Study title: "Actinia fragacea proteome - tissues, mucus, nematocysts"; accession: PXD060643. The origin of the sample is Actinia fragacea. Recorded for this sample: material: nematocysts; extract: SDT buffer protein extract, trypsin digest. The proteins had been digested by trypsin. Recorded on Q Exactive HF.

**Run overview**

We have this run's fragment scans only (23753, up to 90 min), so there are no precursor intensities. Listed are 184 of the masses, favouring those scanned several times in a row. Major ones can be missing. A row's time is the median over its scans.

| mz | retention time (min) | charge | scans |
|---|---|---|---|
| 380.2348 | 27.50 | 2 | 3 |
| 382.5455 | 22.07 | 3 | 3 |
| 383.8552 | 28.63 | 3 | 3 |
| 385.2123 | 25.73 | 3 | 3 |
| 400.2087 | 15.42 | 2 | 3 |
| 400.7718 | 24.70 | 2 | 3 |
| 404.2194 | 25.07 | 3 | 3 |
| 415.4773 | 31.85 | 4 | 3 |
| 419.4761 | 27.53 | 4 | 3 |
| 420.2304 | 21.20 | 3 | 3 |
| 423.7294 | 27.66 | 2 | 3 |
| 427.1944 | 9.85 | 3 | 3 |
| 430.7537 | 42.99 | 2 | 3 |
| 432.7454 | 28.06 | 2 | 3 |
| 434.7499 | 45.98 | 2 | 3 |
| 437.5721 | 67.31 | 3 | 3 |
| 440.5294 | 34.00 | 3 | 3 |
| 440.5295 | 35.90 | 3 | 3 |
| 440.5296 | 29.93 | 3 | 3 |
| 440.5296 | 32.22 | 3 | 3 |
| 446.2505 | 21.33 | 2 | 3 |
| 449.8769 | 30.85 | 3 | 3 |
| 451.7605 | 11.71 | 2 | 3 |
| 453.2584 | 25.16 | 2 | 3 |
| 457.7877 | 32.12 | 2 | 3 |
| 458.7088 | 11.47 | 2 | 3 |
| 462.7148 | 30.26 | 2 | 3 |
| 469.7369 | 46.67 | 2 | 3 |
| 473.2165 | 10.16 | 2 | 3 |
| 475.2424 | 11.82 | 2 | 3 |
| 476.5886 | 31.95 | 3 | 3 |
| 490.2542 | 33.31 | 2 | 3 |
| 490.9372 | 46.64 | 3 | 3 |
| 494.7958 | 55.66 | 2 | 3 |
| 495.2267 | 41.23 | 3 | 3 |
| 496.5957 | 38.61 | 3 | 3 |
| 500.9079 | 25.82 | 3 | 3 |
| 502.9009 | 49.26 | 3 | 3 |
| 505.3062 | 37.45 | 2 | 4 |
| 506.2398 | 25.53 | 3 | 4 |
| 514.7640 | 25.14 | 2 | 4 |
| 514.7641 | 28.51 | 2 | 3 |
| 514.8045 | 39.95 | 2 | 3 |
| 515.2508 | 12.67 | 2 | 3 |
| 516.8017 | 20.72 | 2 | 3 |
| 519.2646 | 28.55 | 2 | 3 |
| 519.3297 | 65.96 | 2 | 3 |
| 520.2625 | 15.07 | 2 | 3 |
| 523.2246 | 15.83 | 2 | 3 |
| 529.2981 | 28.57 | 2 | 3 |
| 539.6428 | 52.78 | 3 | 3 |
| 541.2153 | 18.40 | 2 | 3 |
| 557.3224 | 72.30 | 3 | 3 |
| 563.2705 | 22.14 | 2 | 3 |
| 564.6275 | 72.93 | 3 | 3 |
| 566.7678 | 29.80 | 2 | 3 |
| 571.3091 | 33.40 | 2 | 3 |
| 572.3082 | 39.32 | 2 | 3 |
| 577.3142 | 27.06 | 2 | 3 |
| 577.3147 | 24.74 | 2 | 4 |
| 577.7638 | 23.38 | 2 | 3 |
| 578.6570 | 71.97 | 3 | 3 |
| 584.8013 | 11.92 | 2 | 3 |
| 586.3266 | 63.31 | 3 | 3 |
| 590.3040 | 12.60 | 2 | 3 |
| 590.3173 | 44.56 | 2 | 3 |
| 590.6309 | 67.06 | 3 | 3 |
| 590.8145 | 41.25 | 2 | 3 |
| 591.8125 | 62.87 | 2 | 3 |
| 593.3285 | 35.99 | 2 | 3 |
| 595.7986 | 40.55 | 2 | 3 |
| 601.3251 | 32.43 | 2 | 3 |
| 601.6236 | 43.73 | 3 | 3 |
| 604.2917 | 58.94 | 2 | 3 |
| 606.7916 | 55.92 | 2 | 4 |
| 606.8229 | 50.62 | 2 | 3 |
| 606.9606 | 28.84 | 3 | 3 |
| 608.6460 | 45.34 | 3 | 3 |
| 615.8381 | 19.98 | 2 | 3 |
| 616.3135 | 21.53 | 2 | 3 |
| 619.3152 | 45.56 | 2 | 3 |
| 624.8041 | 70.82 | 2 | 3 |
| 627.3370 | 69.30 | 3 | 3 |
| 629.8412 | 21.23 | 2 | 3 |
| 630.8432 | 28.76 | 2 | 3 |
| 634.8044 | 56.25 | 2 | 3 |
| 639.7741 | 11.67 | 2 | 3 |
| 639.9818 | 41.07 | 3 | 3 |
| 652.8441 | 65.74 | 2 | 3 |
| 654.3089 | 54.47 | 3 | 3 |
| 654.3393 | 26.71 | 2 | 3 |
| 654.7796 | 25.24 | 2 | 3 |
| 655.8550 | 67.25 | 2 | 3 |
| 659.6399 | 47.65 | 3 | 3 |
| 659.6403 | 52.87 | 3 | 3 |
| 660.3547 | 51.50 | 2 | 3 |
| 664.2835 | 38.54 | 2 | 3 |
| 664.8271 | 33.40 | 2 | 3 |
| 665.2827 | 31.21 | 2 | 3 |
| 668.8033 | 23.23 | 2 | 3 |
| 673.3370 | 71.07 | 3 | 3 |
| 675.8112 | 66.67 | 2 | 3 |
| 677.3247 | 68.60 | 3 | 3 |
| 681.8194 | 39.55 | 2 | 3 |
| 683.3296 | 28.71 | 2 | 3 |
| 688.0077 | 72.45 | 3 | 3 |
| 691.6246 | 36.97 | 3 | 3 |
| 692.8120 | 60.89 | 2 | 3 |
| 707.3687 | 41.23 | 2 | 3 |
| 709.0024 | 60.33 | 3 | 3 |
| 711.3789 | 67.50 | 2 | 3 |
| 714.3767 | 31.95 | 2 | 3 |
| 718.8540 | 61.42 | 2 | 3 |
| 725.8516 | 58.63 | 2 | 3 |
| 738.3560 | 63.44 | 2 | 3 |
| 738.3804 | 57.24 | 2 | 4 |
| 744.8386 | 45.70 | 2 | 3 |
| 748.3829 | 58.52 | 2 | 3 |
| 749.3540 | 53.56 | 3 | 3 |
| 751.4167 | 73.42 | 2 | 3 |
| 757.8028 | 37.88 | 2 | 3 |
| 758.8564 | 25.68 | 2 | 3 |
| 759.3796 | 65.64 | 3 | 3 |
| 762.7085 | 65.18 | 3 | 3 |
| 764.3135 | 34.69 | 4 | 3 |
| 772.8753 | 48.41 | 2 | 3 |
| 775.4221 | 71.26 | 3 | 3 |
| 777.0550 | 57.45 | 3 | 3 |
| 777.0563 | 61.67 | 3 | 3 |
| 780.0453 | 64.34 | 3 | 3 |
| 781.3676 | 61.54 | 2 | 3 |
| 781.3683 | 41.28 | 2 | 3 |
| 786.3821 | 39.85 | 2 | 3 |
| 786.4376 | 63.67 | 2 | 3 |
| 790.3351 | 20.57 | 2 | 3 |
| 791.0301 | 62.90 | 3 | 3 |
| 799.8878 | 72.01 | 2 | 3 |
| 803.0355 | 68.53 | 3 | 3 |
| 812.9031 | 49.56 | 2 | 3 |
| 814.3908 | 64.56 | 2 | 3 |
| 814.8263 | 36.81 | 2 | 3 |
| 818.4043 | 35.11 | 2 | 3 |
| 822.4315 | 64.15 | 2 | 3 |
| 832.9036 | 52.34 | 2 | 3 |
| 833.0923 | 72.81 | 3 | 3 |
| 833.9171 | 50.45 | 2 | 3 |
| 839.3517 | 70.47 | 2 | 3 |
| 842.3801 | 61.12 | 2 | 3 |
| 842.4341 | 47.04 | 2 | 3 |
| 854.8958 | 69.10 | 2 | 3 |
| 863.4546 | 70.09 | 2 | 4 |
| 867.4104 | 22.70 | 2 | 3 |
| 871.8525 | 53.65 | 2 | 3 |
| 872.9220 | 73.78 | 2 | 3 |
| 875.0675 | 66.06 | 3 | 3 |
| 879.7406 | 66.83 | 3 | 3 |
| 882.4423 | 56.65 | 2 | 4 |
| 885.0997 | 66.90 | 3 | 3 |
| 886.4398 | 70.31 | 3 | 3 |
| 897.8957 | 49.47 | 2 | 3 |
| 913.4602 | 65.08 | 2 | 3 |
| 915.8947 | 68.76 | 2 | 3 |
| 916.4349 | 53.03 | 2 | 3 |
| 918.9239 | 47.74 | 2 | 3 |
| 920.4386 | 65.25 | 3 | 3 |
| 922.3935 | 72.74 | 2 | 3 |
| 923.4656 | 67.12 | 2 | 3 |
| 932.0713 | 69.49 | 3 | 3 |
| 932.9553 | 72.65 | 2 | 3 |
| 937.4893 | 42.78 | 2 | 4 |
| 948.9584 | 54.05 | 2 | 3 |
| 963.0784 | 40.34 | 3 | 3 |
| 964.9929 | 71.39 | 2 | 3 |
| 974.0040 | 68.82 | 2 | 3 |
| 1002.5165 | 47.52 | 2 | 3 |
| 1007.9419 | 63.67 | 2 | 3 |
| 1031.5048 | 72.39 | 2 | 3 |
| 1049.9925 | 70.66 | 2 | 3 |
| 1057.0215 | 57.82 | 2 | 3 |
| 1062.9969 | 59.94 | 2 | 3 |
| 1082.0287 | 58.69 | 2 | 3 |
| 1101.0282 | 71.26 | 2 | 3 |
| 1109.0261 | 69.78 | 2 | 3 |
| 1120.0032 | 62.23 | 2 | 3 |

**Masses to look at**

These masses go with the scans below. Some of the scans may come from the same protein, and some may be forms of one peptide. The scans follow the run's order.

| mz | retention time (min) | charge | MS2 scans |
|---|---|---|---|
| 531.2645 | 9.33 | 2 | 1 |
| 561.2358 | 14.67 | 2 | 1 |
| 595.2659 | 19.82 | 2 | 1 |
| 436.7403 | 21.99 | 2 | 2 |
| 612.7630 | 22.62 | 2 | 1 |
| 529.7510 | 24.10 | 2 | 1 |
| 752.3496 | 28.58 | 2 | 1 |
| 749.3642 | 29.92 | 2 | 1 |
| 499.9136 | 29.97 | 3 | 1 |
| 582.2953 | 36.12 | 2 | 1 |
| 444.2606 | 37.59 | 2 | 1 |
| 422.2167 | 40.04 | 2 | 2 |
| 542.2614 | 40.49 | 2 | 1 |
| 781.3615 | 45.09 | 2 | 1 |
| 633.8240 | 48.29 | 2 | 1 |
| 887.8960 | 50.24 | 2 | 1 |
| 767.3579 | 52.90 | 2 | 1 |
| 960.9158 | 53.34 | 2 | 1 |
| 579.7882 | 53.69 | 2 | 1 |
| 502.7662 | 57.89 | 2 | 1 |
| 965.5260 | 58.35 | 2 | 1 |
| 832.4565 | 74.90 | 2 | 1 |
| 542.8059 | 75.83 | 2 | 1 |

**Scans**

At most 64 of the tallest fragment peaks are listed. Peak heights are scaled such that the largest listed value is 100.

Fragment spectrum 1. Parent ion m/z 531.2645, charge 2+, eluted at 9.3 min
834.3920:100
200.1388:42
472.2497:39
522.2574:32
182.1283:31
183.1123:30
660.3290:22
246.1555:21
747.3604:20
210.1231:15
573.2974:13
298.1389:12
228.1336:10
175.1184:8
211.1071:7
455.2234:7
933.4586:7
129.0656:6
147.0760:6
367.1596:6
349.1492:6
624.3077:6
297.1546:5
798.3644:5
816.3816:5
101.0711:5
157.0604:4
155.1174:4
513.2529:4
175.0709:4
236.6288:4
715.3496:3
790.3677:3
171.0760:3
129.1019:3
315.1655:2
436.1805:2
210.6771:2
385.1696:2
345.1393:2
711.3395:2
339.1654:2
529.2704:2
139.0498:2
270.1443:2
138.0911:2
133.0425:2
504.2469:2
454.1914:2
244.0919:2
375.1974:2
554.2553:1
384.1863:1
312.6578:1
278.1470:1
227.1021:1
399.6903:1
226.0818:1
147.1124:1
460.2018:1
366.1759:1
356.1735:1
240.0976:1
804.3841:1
Assigned peaks: 175.12 y1, 246.16 y2, 375.20 y3, 472.25 y4, 573.30 y5, 660.33 y6, 747.36 y7, 834.39 y8, 933.46 y9, 228.13 b2, 315.17 b3, 455.22 y4-NH3, 278.15 y5-H2O^2, 210.12 b2-H2O, 211.11 b2-NH3, 297.15 b3-H2O, 298.14 b3-NH3, 384.19 b4-H2O, 385.17 b4-NH3, 798.36 b8-H2O, 101.07 a1, 200.14 a2, 522.26 precursor-H2O^2, 147.08 internal SS-CO, 157.06 internal SS-H2O, 175.07 internal SS, 227.10 internal PE
Match: QVSSSTPEAR
Certainty: very strong

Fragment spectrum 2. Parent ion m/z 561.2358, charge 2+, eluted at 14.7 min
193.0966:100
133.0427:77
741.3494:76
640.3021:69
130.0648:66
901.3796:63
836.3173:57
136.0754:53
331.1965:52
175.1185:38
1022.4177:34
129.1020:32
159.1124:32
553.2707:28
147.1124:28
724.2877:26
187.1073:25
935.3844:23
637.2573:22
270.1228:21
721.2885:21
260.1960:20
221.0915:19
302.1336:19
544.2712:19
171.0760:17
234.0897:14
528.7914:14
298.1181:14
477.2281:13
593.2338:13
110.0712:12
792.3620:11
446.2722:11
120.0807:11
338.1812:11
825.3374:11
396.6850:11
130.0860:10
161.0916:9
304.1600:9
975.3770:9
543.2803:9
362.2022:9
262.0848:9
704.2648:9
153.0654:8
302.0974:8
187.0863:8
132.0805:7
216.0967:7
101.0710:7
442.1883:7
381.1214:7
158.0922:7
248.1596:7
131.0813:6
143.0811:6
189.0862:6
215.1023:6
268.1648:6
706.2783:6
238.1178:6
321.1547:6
Assigned peaks: 175.12 y1, 338.18 y2, 553.27 y4, 640.30 y5, 741.35 y6, 901.38 y7, 221.09 b2, 381.12 b3, 158.09 y1-NH3, 321.15 y2-NH3, 442.19 y7-H2O^2, 193.10 a2, 101.07 Imm-Q, 133.04 Imm-C(cam), 136.08 Imm-Y
Match: GYC(cam)TSSQYR
Certainty: very strong
Apparently also in the isolation window: VSVDQC(cam)EER (2+), giving 187.11 b2, 304.16 y2, 593.23 y4, 721.29 y5, 836.32 y6, 935.38 y7, 1022.42 y8

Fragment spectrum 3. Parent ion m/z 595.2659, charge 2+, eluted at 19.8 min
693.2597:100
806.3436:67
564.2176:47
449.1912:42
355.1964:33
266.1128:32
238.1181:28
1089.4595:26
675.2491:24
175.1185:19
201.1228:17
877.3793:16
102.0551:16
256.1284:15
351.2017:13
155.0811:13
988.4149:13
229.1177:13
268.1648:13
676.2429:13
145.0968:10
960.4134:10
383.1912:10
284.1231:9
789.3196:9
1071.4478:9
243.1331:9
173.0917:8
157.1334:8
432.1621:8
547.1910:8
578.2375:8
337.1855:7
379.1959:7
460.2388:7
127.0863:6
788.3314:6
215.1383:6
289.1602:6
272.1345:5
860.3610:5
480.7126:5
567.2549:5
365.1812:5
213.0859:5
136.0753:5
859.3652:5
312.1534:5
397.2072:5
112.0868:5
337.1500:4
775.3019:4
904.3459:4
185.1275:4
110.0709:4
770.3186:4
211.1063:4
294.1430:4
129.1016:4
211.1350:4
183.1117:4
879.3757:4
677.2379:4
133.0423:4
Assigned peaks: none
Match: unidentified

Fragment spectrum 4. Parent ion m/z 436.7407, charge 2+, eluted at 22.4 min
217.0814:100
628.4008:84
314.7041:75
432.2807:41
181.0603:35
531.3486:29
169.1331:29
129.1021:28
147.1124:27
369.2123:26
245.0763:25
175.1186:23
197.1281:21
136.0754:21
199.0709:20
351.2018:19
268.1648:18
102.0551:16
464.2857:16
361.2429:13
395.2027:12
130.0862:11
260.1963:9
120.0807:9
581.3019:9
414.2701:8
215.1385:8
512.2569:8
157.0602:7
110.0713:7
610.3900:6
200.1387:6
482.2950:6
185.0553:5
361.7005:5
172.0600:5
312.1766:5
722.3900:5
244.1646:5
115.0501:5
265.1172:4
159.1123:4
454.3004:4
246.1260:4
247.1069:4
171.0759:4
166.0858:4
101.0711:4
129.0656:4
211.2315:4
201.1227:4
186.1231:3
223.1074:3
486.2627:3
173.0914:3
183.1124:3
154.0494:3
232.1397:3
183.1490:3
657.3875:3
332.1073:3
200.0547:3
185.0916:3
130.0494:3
Assigned peaks: 147.11 y1, 260.20 y2, 361.24 y3, 432.28 y4, 531.35 y5, 628.40 y6, 314.70 y6^2, 245.08 b2, 129.10 y1-H2O, 130.09 y1-NH3, 414.27 y4-H2O, 610.39 y6-H2O, 217.08 a2, 169.13 internal PV-CO, 173.09 internal AT, 197.13 internal PV, 215.14 internal TI, 268.16 internal PVA, 369.21 internal PVAT, 482.30 internal PVATI, 102.06 Imm-E
Match: DEPVATIK
Certainty: very strong

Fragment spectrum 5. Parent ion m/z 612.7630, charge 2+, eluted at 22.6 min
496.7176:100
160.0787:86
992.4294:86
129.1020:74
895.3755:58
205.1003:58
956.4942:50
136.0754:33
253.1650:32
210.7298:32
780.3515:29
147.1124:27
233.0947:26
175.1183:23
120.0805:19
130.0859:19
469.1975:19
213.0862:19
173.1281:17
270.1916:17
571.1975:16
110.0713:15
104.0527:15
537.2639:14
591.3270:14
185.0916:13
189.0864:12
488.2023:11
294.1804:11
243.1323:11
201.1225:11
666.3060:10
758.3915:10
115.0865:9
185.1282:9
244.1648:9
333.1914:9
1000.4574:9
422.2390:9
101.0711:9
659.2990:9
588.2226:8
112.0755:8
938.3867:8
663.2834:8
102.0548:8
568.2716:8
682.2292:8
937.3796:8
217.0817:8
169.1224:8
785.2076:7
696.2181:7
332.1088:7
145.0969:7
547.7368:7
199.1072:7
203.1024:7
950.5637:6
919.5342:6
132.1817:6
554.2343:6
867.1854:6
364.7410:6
Assigned peaks: 147.11 y1, 294.18 y2, 422.24 y3, 537.26 y4, 666.31 y5, 780.35 y6, 895.38 y7, 992.43 y8, 496.72 y8^2, 233.09 b2, 129.10 y1-H2O, 130.09 y1-NH3, 488.20 y8-NH3^2, 205.10 a2, 185.09 internal PD-CO, 199.11 internal TP, 213.09 internal PD, 571.20 internal PDNED, 101.07 Imm-Q, 102.05 Imm-E, 104.05 Imm-M, 120.08 Imm-F
Match: MTPDNEDQFK
Certainty: very strong

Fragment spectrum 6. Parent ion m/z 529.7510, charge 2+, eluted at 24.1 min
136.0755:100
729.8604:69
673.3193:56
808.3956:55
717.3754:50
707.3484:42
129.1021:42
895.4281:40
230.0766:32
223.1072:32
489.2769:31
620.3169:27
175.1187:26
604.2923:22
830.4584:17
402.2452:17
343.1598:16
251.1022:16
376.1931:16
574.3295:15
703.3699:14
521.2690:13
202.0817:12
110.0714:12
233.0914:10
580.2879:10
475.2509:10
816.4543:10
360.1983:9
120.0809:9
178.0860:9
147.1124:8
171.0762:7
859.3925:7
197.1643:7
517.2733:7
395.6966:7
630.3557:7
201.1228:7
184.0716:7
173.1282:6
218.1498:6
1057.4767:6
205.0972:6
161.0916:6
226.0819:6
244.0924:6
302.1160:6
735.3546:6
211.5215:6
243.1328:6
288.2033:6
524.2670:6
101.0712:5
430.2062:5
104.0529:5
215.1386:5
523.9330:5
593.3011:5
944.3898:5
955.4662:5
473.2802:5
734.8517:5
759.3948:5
Assigned peaks: 175.12 y1, 376.19 y3, 489.28 y4, 620.32 y5, 707.35 y6, 808.40 y7, 895.43 y8, 251.10 b2, 395.70 y7-H2O^2, 233.09 b2-H2O, 223.11 a2, 104.05 Imm-M, 136.08 Imm-Y
Match: YSTSMINSR
Certainty: very strong
Apparently also in the isolation window: NDILEEQAK (2+), giving 147.11 y1, 218.15 y2, 230.08 b2, 343.16 b3, 475.25 y4, 604.29 y5, 717.38 y6, 830.46 y7

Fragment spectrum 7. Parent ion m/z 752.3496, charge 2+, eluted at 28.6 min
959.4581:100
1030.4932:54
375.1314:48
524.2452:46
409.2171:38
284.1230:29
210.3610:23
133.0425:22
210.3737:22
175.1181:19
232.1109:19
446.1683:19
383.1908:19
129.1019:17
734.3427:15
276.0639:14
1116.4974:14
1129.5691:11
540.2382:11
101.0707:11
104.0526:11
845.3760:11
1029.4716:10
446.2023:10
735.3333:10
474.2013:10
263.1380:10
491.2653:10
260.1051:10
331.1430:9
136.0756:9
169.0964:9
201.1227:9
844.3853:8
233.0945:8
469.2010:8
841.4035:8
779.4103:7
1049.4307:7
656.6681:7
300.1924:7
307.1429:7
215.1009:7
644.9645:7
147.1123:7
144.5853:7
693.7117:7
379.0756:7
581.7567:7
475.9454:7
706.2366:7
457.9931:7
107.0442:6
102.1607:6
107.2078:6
Assigned peaks: 147.11 y1, 307.14 y2, 491.27 y4, 734.34 y6, 959.46 y8, 1030.49 y9, 1129.57 y10, 215.10 b2, 375.13 b3, 474.20 b4, 129.10 y1-H2O, 844.39 y7-H2O, 845.38 y7-NH3, 446.20 a4, 331.14 internal C(cam)VA, 446.17 internal DC(cam)VA, 469.20 internal PQNE, 540.24 internal PQNEA, 101.07 Imm-Q, 133.04 Imm-C(cam)
Match: VDC(cam)VAPQNEALC(cam)K
Certainty: very strong

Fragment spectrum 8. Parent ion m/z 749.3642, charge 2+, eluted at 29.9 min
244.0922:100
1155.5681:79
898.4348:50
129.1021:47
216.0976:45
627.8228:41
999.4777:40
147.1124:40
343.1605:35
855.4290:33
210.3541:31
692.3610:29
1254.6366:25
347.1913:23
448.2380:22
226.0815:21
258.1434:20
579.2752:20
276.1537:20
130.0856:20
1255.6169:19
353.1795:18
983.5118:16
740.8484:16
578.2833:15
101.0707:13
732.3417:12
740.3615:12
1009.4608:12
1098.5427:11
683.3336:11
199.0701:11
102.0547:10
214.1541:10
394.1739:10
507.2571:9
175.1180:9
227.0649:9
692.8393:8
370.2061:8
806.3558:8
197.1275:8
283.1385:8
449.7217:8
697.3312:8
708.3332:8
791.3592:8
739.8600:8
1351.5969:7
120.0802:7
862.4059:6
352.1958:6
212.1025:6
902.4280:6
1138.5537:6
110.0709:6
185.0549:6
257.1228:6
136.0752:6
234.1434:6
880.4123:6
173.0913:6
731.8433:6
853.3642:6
Assigned peaks: 147.11 y1, 276.15 y2, 347.19 y3, 448.24 y4, 579.28 y5, 692.36 y6, 855.43 y7, 983.51 y8, 1098.54 y9, 1155.57 y10, 578.28 y10^2, 1254.64 y11, 627.82 y11^2, 244.09 b2, 343.16 b3, 806.36 b7, 1351.60 b12, 129.10 y1-H2O, 130.09 y1-NH3, 258.14 y2-H2O, 1138.55 y10-NH3, 683.33 y12-H2O^2, 226.08 b2-H2O, 227.06 b2-NH3, 902.43 b8-NH3, 216.10 a2, 740.36 precursor-H2O^2, 740.85 precursor-NH3^2, 173.09 internal TA, 102.05 Imm-E, 136.08 Imm-Y
Match: NEVGDKYLMTAEK
Certainty: very strong

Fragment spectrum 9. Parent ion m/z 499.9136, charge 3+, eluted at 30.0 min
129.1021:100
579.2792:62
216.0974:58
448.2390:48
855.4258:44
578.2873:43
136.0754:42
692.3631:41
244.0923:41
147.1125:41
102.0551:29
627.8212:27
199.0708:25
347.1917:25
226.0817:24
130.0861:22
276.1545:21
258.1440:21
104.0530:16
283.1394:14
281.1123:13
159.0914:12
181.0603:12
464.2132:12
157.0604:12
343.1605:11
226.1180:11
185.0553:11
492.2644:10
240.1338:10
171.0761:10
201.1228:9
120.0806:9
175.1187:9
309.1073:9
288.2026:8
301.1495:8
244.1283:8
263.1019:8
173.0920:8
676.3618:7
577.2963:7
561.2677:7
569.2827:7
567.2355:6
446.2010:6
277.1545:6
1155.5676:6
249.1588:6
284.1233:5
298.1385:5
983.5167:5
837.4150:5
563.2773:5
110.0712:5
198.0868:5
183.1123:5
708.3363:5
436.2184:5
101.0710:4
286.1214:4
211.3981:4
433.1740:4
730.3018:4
Same neutral mass as scan 8, at another charge and at about the same time. Shared peaks include scan 8's y4, y5, y6, y7, y8, y10, y10^2 and y11^2.
Assigned peaks: 147.11 y1, 276.15 y2, 347.19 y3, 448.24 y4, 579.28 y5, 692.36 y6, 855.43 y7, 983.52 y8, 492.26 y8^2, 1155.57 y10, 578.29 y10^2, 627.82 y11^2, 244.09 b2, 343.16 b3, 129.10 y1-H2O, 130.09 y1-NH3, 258.14 y2-H2O, 561.27 y5-H2O, 837.42 y7-H2O, 569.28 y10-H2O^2, 226.08 b2-H2O, 216.10 a2, 173.09 internal TA, 244.13 internal DK, 249.16 internal YL-CO, 277.15 internal YL, 301.15 internal GDK, 433.17 internal MTAE, 464.21 internal GDKY, 102.06 Imm-E, 104.05 Imm-M, 136.08 Imm-Y
Match: NEVGDKYLMTAEK
Certainty: very strong

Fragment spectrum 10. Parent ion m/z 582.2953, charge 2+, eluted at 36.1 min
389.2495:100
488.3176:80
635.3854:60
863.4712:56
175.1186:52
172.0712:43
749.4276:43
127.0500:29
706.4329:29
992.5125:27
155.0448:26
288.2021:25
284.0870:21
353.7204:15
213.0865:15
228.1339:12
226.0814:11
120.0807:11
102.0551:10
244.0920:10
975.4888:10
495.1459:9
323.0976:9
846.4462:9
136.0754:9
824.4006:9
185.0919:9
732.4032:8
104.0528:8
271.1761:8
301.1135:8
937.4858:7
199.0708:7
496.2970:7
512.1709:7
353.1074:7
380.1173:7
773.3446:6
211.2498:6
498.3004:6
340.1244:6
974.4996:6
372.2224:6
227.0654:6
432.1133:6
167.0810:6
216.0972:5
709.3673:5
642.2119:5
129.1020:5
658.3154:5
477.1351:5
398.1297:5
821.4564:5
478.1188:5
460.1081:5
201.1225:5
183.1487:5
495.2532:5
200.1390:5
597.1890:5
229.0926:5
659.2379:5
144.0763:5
Assigned peaks: 175.12 y1, 288.20 y2, 496.30 y4, 706.43 y6, 353.72 y6^2, 821.46 y7, 271.18 y2-NH3, 227.07 b2-H2O, 102.06 a1
Match: EDPDPLAHIR picked at isotope +1
Certainty: very strong

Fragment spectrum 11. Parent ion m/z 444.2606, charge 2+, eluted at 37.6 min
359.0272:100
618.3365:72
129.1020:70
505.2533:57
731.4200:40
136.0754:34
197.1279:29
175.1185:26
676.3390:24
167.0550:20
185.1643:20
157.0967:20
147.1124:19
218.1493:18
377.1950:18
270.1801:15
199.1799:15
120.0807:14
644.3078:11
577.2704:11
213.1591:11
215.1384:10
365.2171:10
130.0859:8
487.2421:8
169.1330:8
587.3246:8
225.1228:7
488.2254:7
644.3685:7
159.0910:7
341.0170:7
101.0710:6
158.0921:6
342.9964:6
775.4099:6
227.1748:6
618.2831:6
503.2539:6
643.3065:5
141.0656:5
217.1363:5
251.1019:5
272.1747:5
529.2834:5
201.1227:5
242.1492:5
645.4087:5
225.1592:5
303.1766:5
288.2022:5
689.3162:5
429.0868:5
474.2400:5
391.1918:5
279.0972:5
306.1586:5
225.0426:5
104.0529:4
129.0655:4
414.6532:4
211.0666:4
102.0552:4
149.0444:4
Assigned peaks: 175.12 y1, 306.16 y2, 377.20 y3, 505.25 y4, 618.34 y5, 731.42 y6, 157.10 b2, 270.18 b3, 158.09 y1-NH3, 487.24 y4-H2O, 488.23 y4-NH3, 129.10 a2, 101.07 Imm-Q, 104.05 Imm-M
Match: GVILQAMR
Certainty: very strong

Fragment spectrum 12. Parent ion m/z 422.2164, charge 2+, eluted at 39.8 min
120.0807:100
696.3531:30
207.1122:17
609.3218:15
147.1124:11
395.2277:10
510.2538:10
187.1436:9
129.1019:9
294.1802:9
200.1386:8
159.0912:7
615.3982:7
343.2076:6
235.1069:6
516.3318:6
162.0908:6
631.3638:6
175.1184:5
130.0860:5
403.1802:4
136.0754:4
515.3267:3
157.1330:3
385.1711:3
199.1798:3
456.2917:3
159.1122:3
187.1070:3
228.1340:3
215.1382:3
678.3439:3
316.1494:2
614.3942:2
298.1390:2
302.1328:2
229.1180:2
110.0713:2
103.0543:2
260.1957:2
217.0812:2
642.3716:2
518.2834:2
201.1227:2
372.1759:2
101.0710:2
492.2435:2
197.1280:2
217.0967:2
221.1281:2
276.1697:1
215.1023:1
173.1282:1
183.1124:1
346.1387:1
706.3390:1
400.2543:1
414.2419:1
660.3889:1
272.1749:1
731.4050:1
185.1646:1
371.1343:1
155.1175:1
Assigned peaks: 147.11 y1, 294.18 y2, 395.23 y3, 510.25 y4, 609.32 y5, 696.35 y6, 235.11 b2, 129.10 y1-H2O, 130.09 y1-NH3, 276.17 y2-H2O, 492.24 y4-H2O, 678.34 y6-H2O, 217.10 b2-H2O, 207.11 a2, 159.11 internal SV-CO, 187.11 internal SV, 215.10 internal VD, 217.08 internal DT, 298.14 internal VDT-H2O, 302.13 internal SVD, 316.15 internal VDT, 403.18 internal SVDT, 120.08 Imm-F
Match: FSVDTFK
Certainty: very strong

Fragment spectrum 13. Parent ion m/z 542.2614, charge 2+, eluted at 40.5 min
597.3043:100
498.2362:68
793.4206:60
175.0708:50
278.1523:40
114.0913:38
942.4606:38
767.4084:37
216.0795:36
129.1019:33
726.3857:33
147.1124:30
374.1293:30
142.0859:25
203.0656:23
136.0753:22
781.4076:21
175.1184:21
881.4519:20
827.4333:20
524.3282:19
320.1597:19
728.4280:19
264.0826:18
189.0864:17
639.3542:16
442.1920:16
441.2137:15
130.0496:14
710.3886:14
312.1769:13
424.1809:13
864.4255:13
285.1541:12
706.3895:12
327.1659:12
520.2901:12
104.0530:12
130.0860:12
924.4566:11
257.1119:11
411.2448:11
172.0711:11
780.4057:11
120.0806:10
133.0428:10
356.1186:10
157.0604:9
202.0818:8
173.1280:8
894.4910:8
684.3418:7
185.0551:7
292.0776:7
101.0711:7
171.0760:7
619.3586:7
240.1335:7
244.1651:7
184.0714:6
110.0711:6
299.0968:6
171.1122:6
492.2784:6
Assigned peaks: 147.11 y1, 278.15 y2, 441.21 y3, 498.24 y4, 597.30 y5, 710.39 y6, 767.41 y7, 881.45 y8, 203.07 b2, 374.13 b4, 129.10 y1-H2O, 130.09 y1-NH3, 864.43 y8-NH3, 185.06 b2-H2O, 299.10 b3-H2O, 356.12 b4-H2O, 175.07 a2, 171.11 internal GI, 172.07 internal NG, 184.07 internal SN-H2O, 202.08 internal SN, 285.15 internal NGI, 320.16 internal VGY, 104.05 Imm-M, 136.08 Imm-Y
Match: DSNGIVGYMK
Certainty: very strong

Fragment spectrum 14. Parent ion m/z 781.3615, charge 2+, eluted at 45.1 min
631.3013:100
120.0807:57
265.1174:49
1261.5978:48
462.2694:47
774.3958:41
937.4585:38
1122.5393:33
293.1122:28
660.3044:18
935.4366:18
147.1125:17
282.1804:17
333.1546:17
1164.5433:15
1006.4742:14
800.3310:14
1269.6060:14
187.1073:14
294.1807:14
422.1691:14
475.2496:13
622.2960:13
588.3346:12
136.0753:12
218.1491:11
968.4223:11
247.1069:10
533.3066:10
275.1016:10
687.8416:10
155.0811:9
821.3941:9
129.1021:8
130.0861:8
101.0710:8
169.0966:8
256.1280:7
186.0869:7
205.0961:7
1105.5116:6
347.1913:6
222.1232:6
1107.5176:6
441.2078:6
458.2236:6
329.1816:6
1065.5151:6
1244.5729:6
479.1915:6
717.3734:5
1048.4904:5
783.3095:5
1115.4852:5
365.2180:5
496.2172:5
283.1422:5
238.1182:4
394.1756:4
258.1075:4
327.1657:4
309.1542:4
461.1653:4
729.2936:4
Assigned peaks: 147.11 y1, 218.15 y2, 347.19 y3, 475.25 y4, 588.33 y5, 717.37 y6, 774.40 y7, 937.46 y8, 1065.52 y9, 1122.54 y10, 1269.61 y11, 293.11 b2, 129.10 y1-H2O, 130.09 y1-NH3, 329.18 y3-H2O, 458.22 y4-NH3, 1048.49 y9-NH3, 1105.51 y10-NH3, 275.10 b2-H2O, 422.17 b3-H2O, 479.19 b4-H2O, 265.12 a2, 186.09 internal GQ, 205.10 internal FG, 258.11 internal QE, 333.15 internal FGQ, 496.22 internal YFGQ, 101.07 Imm-Q, 120.08 Imm-F, 136.08 Imm-Y
Match: EYFGQYGEIQEAK
Certainty: very strong
Apparently also in the isolation window: VSLPGTANC(cam)QAPAFK (2+), giving 187.11 b2, 294.18 y2, 365.22 y3, 462.27 y4, 533.31 y5, 821.39 y7, 935.44 y8, 1006.47 y9, 1107.52 y10, 1164.54 y11, 1261.60 y12

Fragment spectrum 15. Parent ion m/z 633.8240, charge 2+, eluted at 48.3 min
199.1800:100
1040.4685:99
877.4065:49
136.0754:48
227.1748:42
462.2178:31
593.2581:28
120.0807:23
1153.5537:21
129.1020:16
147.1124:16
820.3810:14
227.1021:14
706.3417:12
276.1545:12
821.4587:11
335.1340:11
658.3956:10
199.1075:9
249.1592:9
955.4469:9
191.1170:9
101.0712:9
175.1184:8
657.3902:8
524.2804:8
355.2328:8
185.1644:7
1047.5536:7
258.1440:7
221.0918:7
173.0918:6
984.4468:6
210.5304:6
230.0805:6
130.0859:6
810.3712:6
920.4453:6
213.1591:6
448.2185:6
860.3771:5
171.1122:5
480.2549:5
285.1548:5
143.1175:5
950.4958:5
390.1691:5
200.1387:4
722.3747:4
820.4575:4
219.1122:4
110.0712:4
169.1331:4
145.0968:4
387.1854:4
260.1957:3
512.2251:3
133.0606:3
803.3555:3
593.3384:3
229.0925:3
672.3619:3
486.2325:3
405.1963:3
Assigned peaks: 147.11 y1, 276.15 y2, 405.20 y3, 462.22 y4, 593.26 y5, 706.34 y6, 820.38 y7, 877.41 y8, 1040.47 y9, 1153.55 y10, 227.17 b2, 129.10 y1-H2O, 130.09 y1-NH3, 258.14 y2-H2O, 387.19 y3-H2O, 803.36 y7-NH3, 860.38 y8-NH3, 512.23 y9-NH3^2, 199.18 a2, 221.09 internal YG, 285.15 internal GNL, 335.13 internal YGN, 448.22 internal LYGN, 136.08 Imm-Y
Match: ILYGNLMGEEK
Certainty: very strong

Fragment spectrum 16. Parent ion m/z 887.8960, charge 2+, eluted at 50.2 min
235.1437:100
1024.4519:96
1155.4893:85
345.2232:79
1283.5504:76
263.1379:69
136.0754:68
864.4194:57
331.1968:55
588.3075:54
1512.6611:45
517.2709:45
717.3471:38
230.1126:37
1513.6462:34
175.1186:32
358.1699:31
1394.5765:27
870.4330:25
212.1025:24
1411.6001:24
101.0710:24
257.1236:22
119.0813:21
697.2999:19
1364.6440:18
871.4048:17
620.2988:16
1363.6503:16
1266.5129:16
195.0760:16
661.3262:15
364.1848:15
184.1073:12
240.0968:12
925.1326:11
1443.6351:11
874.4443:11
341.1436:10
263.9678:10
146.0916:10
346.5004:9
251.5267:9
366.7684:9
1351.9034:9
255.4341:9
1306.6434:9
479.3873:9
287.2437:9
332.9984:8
Assigned peaks: 175.12 y1, 345.22 y3, 517.27 y5, 588.31 y6, 717.35 y7, 864.42 y8, 1024.45 y9, 1155.49 y10, 1283.55 y11, 1411.60 y12, 1512.66 y13, 263.14 b2, 364.18 b3, 620.30 b5, 1266.51 y11-NH3, 1394.58 y12-NH3, 697.30 y12-H2O^2, 235.14 a2, 212.10 internal TQ-H2O, 230.11 internal TQ, 257.12 internal QQ, 358.17 internal TQQ, 101.07 Imm-Q, 136.08 Imm-Y
Match: YVTQQMC(cam)FEAGDGLR
Certainty: very strong

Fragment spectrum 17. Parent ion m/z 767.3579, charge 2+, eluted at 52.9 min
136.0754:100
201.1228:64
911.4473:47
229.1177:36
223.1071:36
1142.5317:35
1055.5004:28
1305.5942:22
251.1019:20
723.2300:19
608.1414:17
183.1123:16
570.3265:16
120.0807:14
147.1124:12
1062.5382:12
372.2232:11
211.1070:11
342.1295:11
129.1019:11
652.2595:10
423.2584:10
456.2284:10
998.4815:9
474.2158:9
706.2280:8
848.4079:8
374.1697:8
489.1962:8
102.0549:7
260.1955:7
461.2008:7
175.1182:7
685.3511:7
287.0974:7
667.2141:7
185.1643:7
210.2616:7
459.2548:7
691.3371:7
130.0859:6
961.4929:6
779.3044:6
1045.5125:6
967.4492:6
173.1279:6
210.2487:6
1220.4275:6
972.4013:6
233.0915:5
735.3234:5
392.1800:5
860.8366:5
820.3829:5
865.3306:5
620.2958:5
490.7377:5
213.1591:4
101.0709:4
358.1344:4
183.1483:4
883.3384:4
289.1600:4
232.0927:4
Assigned peaks: none
Match: no peptide assigned

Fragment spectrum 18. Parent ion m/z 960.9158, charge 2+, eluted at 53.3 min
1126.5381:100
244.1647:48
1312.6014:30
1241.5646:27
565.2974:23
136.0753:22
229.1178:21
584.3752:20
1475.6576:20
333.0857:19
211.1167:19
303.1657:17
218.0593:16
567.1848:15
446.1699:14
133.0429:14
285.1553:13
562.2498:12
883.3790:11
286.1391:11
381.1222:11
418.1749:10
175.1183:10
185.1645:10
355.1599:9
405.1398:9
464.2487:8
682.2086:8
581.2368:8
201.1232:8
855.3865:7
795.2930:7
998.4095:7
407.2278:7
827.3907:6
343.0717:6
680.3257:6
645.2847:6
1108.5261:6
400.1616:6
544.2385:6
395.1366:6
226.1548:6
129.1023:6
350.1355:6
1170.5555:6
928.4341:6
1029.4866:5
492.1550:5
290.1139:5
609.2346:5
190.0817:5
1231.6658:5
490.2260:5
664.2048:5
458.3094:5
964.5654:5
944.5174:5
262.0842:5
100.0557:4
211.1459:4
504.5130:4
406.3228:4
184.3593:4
Assigned peaks: 244.16 y2, 407.23 y3, 464.25 y4, 565.30 y5, 680.33 y6, 827.39 y7, 928.43 y8, 1029.49 y9, 1126.54 y10, 1241.56 y11, 1312.60 y12, 1475.66 y13, 229.12 b2, 286.14 b3, 446.17 b4, 609.23 b5, 795.29 b7, 129.10 y1-H2O, 226.15 y2-H2O, 1108.53 y10-H2O, 201.12 a2, 418.17 a4, 581.24 a5, 218.06 internal GC(cam), 333.09 internal DGC(cam), 350.14 internal YAD, 381.12 internal GC(cam)Y, 395.14 internal C(cam)YA, 562.25 internal PTTFD, 133.04 Imm-C(cam), 136.08 Imm-Y
Match: LDGC(cam)YADPTTFDTGYPK
Certainty: very strong

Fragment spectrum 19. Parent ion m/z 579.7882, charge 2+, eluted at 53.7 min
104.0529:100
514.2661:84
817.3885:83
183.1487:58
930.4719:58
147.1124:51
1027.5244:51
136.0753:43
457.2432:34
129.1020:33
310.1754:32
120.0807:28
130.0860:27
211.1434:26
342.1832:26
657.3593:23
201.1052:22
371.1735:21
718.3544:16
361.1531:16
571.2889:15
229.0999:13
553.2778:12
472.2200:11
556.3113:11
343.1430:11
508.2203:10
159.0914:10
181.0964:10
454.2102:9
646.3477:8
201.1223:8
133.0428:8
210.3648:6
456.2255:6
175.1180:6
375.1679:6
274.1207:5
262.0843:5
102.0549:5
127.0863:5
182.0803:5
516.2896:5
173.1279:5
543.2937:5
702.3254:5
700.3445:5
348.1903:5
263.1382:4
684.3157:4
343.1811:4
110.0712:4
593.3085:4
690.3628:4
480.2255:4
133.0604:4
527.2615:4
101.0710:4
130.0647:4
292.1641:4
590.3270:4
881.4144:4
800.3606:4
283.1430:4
Assigned peaks: 147.11 y1, 310.18 y2, 457.24 y3, 556.31 y4, 657.36 y5, 817.39 y6, 930.47 y7, 1027.52 y8, 514.27 y8^2, 229.10 b2, 342.18 b3, 702.33 b6, 129.10 y1-H2O, 130.09 y1-NH3, 292.16 y2-H2O, 800.36 y6-NH3, 684.32 b6-H2O, 201.11 a2, 173.13 internal TV-CO, 183.15 internal PL-CO, 201.12 internal TV, 211.14 internal PL, 262.08 internal C(cam)T, 274.12 internal LC(cam), 343.14 internal C(cam)TV-H2O, 348.19 internal TVF, 361.15 internal C(cam)TV, 371.17 internal PLC(cam), 375.17 internal LC(cam)T, 472.22 internal PLC(cam)T, 508.22 internal C(cam)TVF, 571.29 internal PLC(cam)TV, 718.35 internal PLC(cam)TVF, 104.05 Imm-M, 120.08 Imm-F, 133.04 Imm-C(cam), 136.08 Imm-Y
Match: MPLC(cam)TVFYK
Certainty: very strong

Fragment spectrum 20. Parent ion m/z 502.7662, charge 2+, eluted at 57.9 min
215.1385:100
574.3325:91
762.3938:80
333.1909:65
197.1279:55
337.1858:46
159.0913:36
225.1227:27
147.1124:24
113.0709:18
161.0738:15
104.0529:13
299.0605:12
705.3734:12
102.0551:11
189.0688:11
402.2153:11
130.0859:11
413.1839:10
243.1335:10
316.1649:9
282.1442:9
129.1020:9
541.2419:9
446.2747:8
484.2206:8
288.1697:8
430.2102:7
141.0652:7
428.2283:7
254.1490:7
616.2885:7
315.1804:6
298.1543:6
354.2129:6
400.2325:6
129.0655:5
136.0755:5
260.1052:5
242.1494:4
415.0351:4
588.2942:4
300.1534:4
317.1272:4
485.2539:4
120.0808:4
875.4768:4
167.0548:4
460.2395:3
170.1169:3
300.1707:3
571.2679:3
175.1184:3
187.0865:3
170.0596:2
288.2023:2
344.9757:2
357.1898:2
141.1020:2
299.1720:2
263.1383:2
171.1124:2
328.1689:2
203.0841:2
Assigned peaks: 147.11 y1, 333.19 y2, 446.27 y3, 574.33 y5, 705.37 y6, 762.39 y7, 875.48 y8, 243.13 b2, 300.15 b3, 129.10 y1-H2O, 130.09 y1-NH3, 315.18 y2-H2O, 316.16 y2-NH3, 225.12 b2-H2O, 282.14 b3-H2O, 413.18 b4-H2O, 484.22 b5-H2O, 541.24 b6-H2O, 102.06 a1, 215.14 a2, 129.07 internal AG, 161.07 internal GM-CO, 171.11 internal LG, 189.07 internal GM, 203.08 internal MA, 242.15 internal AGL, 260.11 internal GMA, 300.17 internal LW, 317.13 internal GMAG, 357.19 internal GLW, 428.23 internal AGLW, 104.05 Imm-M, 159.09 Imm-W
Match: ELGMAGLWK
Certainty: very strong

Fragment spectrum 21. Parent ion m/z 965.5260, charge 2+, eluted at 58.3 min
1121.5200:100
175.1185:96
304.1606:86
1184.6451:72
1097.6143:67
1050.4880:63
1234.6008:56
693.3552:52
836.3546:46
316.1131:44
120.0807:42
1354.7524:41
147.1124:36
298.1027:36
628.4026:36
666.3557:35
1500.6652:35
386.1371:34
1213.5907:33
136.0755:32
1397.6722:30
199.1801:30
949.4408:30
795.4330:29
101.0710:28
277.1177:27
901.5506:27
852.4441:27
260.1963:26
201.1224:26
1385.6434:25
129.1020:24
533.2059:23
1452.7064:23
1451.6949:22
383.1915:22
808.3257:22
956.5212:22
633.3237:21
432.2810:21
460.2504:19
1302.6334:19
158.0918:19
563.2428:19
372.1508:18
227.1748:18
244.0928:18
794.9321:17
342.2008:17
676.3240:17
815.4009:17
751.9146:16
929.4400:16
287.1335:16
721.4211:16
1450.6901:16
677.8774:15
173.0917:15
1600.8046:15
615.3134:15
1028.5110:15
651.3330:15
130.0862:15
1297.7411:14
Against scan 4, the neutral mass is about 1057.57 Da heavier. Shared peaks include scan 4's y1, y2, y4 and y6.
Assigned peaks: 147.11 y1, 260.20 y2, 432.28 y4, 628.40 y6, 1097.61 y10, 1184.65 y11, 1297.74 y12, 1354.75 y13, 677.88 y13^2, 794.93 y15^2, 852.44 y16^2, 227.17 b2, 342.20 b3, 633.32 b6, 129.10 y1-H2O, 130.09 y1-NH3, 615.31 b6-H2O, 199.18 a2, 956.52 precursor-H2O^2, 120.08 Imm-F, 795.43 y15^2 13C
Match: LLDSFGISPKDEPVATIK
Certainty: very strong

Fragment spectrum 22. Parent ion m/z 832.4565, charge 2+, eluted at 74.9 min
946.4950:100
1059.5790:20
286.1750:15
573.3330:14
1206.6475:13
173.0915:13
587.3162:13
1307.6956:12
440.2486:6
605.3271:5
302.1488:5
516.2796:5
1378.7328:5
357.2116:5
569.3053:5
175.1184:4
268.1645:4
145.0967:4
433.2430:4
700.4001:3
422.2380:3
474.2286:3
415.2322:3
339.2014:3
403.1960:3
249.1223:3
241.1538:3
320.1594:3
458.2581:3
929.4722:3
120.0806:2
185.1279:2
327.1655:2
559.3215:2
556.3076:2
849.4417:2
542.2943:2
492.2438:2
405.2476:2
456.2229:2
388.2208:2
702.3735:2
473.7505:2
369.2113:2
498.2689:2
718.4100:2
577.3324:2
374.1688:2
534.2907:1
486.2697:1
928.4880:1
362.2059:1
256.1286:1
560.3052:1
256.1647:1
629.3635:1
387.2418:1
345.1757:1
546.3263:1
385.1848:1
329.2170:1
Assigned peaks: 175.12 y1, 573.33 y5, 702.37 y6, 849.44 y7, 946.50 y8, 473.75 y8^2, 1059.58 y9, 1206.65 y10, 1307.70 y11, 1378.73 y12, 173.09 b2, 286.18 b3, 357.21 b4, 458.26 b5, 605.33 b6, 718.41 b7, 556.31 y5-NH3, 928.49 y8-H2O, 929.47 y8-NH3, 268.16 b3-H2O, 339.20 b4-H2O, 440.25 b5-H2O, 587.32 b6-H2O, 700.40 b7-H2O, 145.10 a2, 329.22 a4, 577.33 a6, 185.13 internal AL, 249.12 internal TF, 256.16 internal ALA, 302.15 internal ATF-H2O, 320.16 internal ATF, 362.21 internal TFI, 374.17 internal PFE, 433.24 internal LATF, 120.08 Imm-F
Match: TALATFIPFEPTSIR
Certainty: very strong

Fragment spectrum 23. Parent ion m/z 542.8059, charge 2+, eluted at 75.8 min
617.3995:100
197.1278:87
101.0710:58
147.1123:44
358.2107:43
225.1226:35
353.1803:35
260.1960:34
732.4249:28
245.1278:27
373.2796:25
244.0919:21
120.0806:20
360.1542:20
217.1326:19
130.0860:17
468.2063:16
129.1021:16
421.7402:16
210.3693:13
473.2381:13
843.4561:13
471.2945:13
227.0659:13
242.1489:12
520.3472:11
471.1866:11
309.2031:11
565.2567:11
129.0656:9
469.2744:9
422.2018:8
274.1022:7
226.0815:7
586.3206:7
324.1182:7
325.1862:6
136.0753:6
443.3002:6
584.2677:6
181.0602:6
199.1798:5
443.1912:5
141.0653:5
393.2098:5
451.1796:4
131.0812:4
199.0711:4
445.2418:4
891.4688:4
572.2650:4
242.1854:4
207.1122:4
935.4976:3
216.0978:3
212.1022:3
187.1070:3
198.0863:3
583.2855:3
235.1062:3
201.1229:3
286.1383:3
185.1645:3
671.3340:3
Assigned peaks: 147.11 y1, 260.20 y2, 373.28 y3, 520.35 y4, 617.40 y5, 309.20 y5^2, 732.42 y6, 225.12 b2, 353.18 b3, 468.21 b4, 565.26 b5, 129.10 y1-H2O, 130.09 y1-NH3, 242.19 y2-H2O, 843.46 y7-NH3, 421.74 y7-H2O^2, 207.11 b2-H2O, 451.18 b4-NH3, 197.13 a2, 325.19 a3, 216.10 internal QD-CO, 217.13 internal PF-CO, 242.15 internal LQ, 244.09 internal QD, 245.13 internal PF, 358.21 internal PFL, 360.15 internal DPF, 471.29 internal PFLL, 473.24 internal DPFL, 101.07 Imm-Q, 120.08 Imm-F
Match: (pyro)-QLQDPFLLK
Certainty: very strong

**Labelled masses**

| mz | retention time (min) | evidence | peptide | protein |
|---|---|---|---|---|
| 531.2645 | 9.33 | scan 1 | QVSSSTPEAR | Dihydrolipoyllysine-residue succinyltransferase component of 2-oxoglutarate dehydrogenase complex, mitochondrial (A0A6P8ISU4) |
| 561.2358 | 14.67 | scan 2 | GYC(cam)TSSQYR | Metalloendopeptidase (A0A6P8HIK1) |
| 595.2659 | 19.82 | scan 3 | not assigned | - |
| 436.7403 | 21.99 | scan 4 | DEPVATIK | Protein disulfide-isomerase (A0A6P8I7L6) |
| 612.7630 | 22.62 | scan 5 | MTPDNEDQFK | Protein disulfide-isomerase (A0A6P8I7L6) |
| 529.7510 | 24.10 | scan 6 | YSTSMINSR | Metalloendopeptidase (A0A6P8HIK1) |
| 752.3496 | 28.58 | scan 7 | VDC(cam)VAPQNEALC(cam)K | Protein disulfide-isomerase (A0A6P8I7L6) |
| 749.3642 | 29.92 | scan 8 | NEVGDKYLMTAEK | Protein disulfide-isomerase (A0A6P8I7L6) |
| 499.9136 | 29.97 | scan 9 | NEVGDKYLMTAEK | Protein disulfide-isomerase (A0A6P8I7L6) |
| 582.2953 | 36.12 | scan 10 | EDPDPLAHIR picked at isotope +1 | Heterogeneous nuclear ribonucleoprotein A1-like (A0A6P8HM69) |
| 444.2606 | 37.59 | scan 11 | GVILQAMR | Metalloendopeptidase (A0A6P8HIK1) |
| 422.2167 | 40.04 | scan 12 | FSVDTFK | Protein disulfide-isomerase (A0A6P8I7L6) |
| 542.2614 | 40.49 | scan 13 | DSNGIVGYMK | Protein disulfide-isomerase (A0A6P8I7L6) |
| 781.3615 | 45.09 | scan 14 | EYFGQYGEIQEAK | Heterogeneous nuclear ribonucleoprotein A1-like (A0A6P8HM69) |
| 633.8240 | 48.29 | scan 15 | ILYGNLMGEEK | Phosphate carrier protein, mitochondrial-like (A0A6P8IP76) |
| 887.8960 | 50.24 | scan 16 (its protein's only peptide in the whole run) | YVTQQMC(cam)FEAGDGLR | Anoctamin (A0A6P8IKI0) (rests on one peptide) |
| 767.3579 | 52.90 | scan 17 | not assigned | - |
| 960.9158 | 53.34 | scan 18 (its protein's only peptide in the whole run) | LDGC(cam)YADPTTFDTGYPK | Alpha-galactosidase (A0A6P8I8V6) (rests on one peptide) |
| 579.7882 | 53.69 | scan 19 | MPLC(cam)TVFYK | Protein disulfide-isomerase (A0A6P8I7L6) |
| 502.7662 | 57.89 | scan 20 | ELGMAGLWK | Phosphate carrier protein, mitochondrial-like (A0A6P8IP76) |
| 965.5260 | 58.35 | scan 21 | LLDSFGISPKDEPVATIK | Protein disulfide-isomerase (A0A6P8I7L6) |
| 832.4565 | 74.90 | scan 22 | TALATFIPFEPTSIR | Heterogeneous nuclear ribonucleoprotein A1-like (A0A6P8HM69) |
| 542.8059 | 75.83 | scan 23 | (pyro)-QLQDPFLLK | Guanine nucleotide-binding protein subunit gamma (A0A6P8JEE8) |

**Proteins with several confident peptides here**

- Scans 2, 6 and 11: 3 peptides of Metalloendopeptidase (LOC116289599, A0A6P8HIK1, Actinia tenebrosa). These scans cover residues 187-194, 292-300 and 391-399 of its 453 residues.
- Scans 4, 5, 7, 8, 9, 12, 13, 19 and 21: 8 peptides of Protein disulfide-isomerase (LOC116299976, A0A6P8I7L6, Actinia tenebrosa). These scans cover residues 77-89, 906-915, 1031-1049 and 1092-1129 of its 1286 residues.
- Scans 10, 14 and 22: 3 peptides of Heterogeneous nuclear ribonucleoprotein A1-like (LOC116292888, A0A6P8HM69, Actinia tenebrosa). These scans cover residues 363-375, 424-433 and 453-467 of its 645 residues.
- Scans 15 and 20: 2 peptides of Phosphate carrier protein, mitochondrial-like (LOC116303277, A0A6P8IP76, Actinia tenebrosa). These scans cover residues 136-146 and 295-303 of its 354 residues.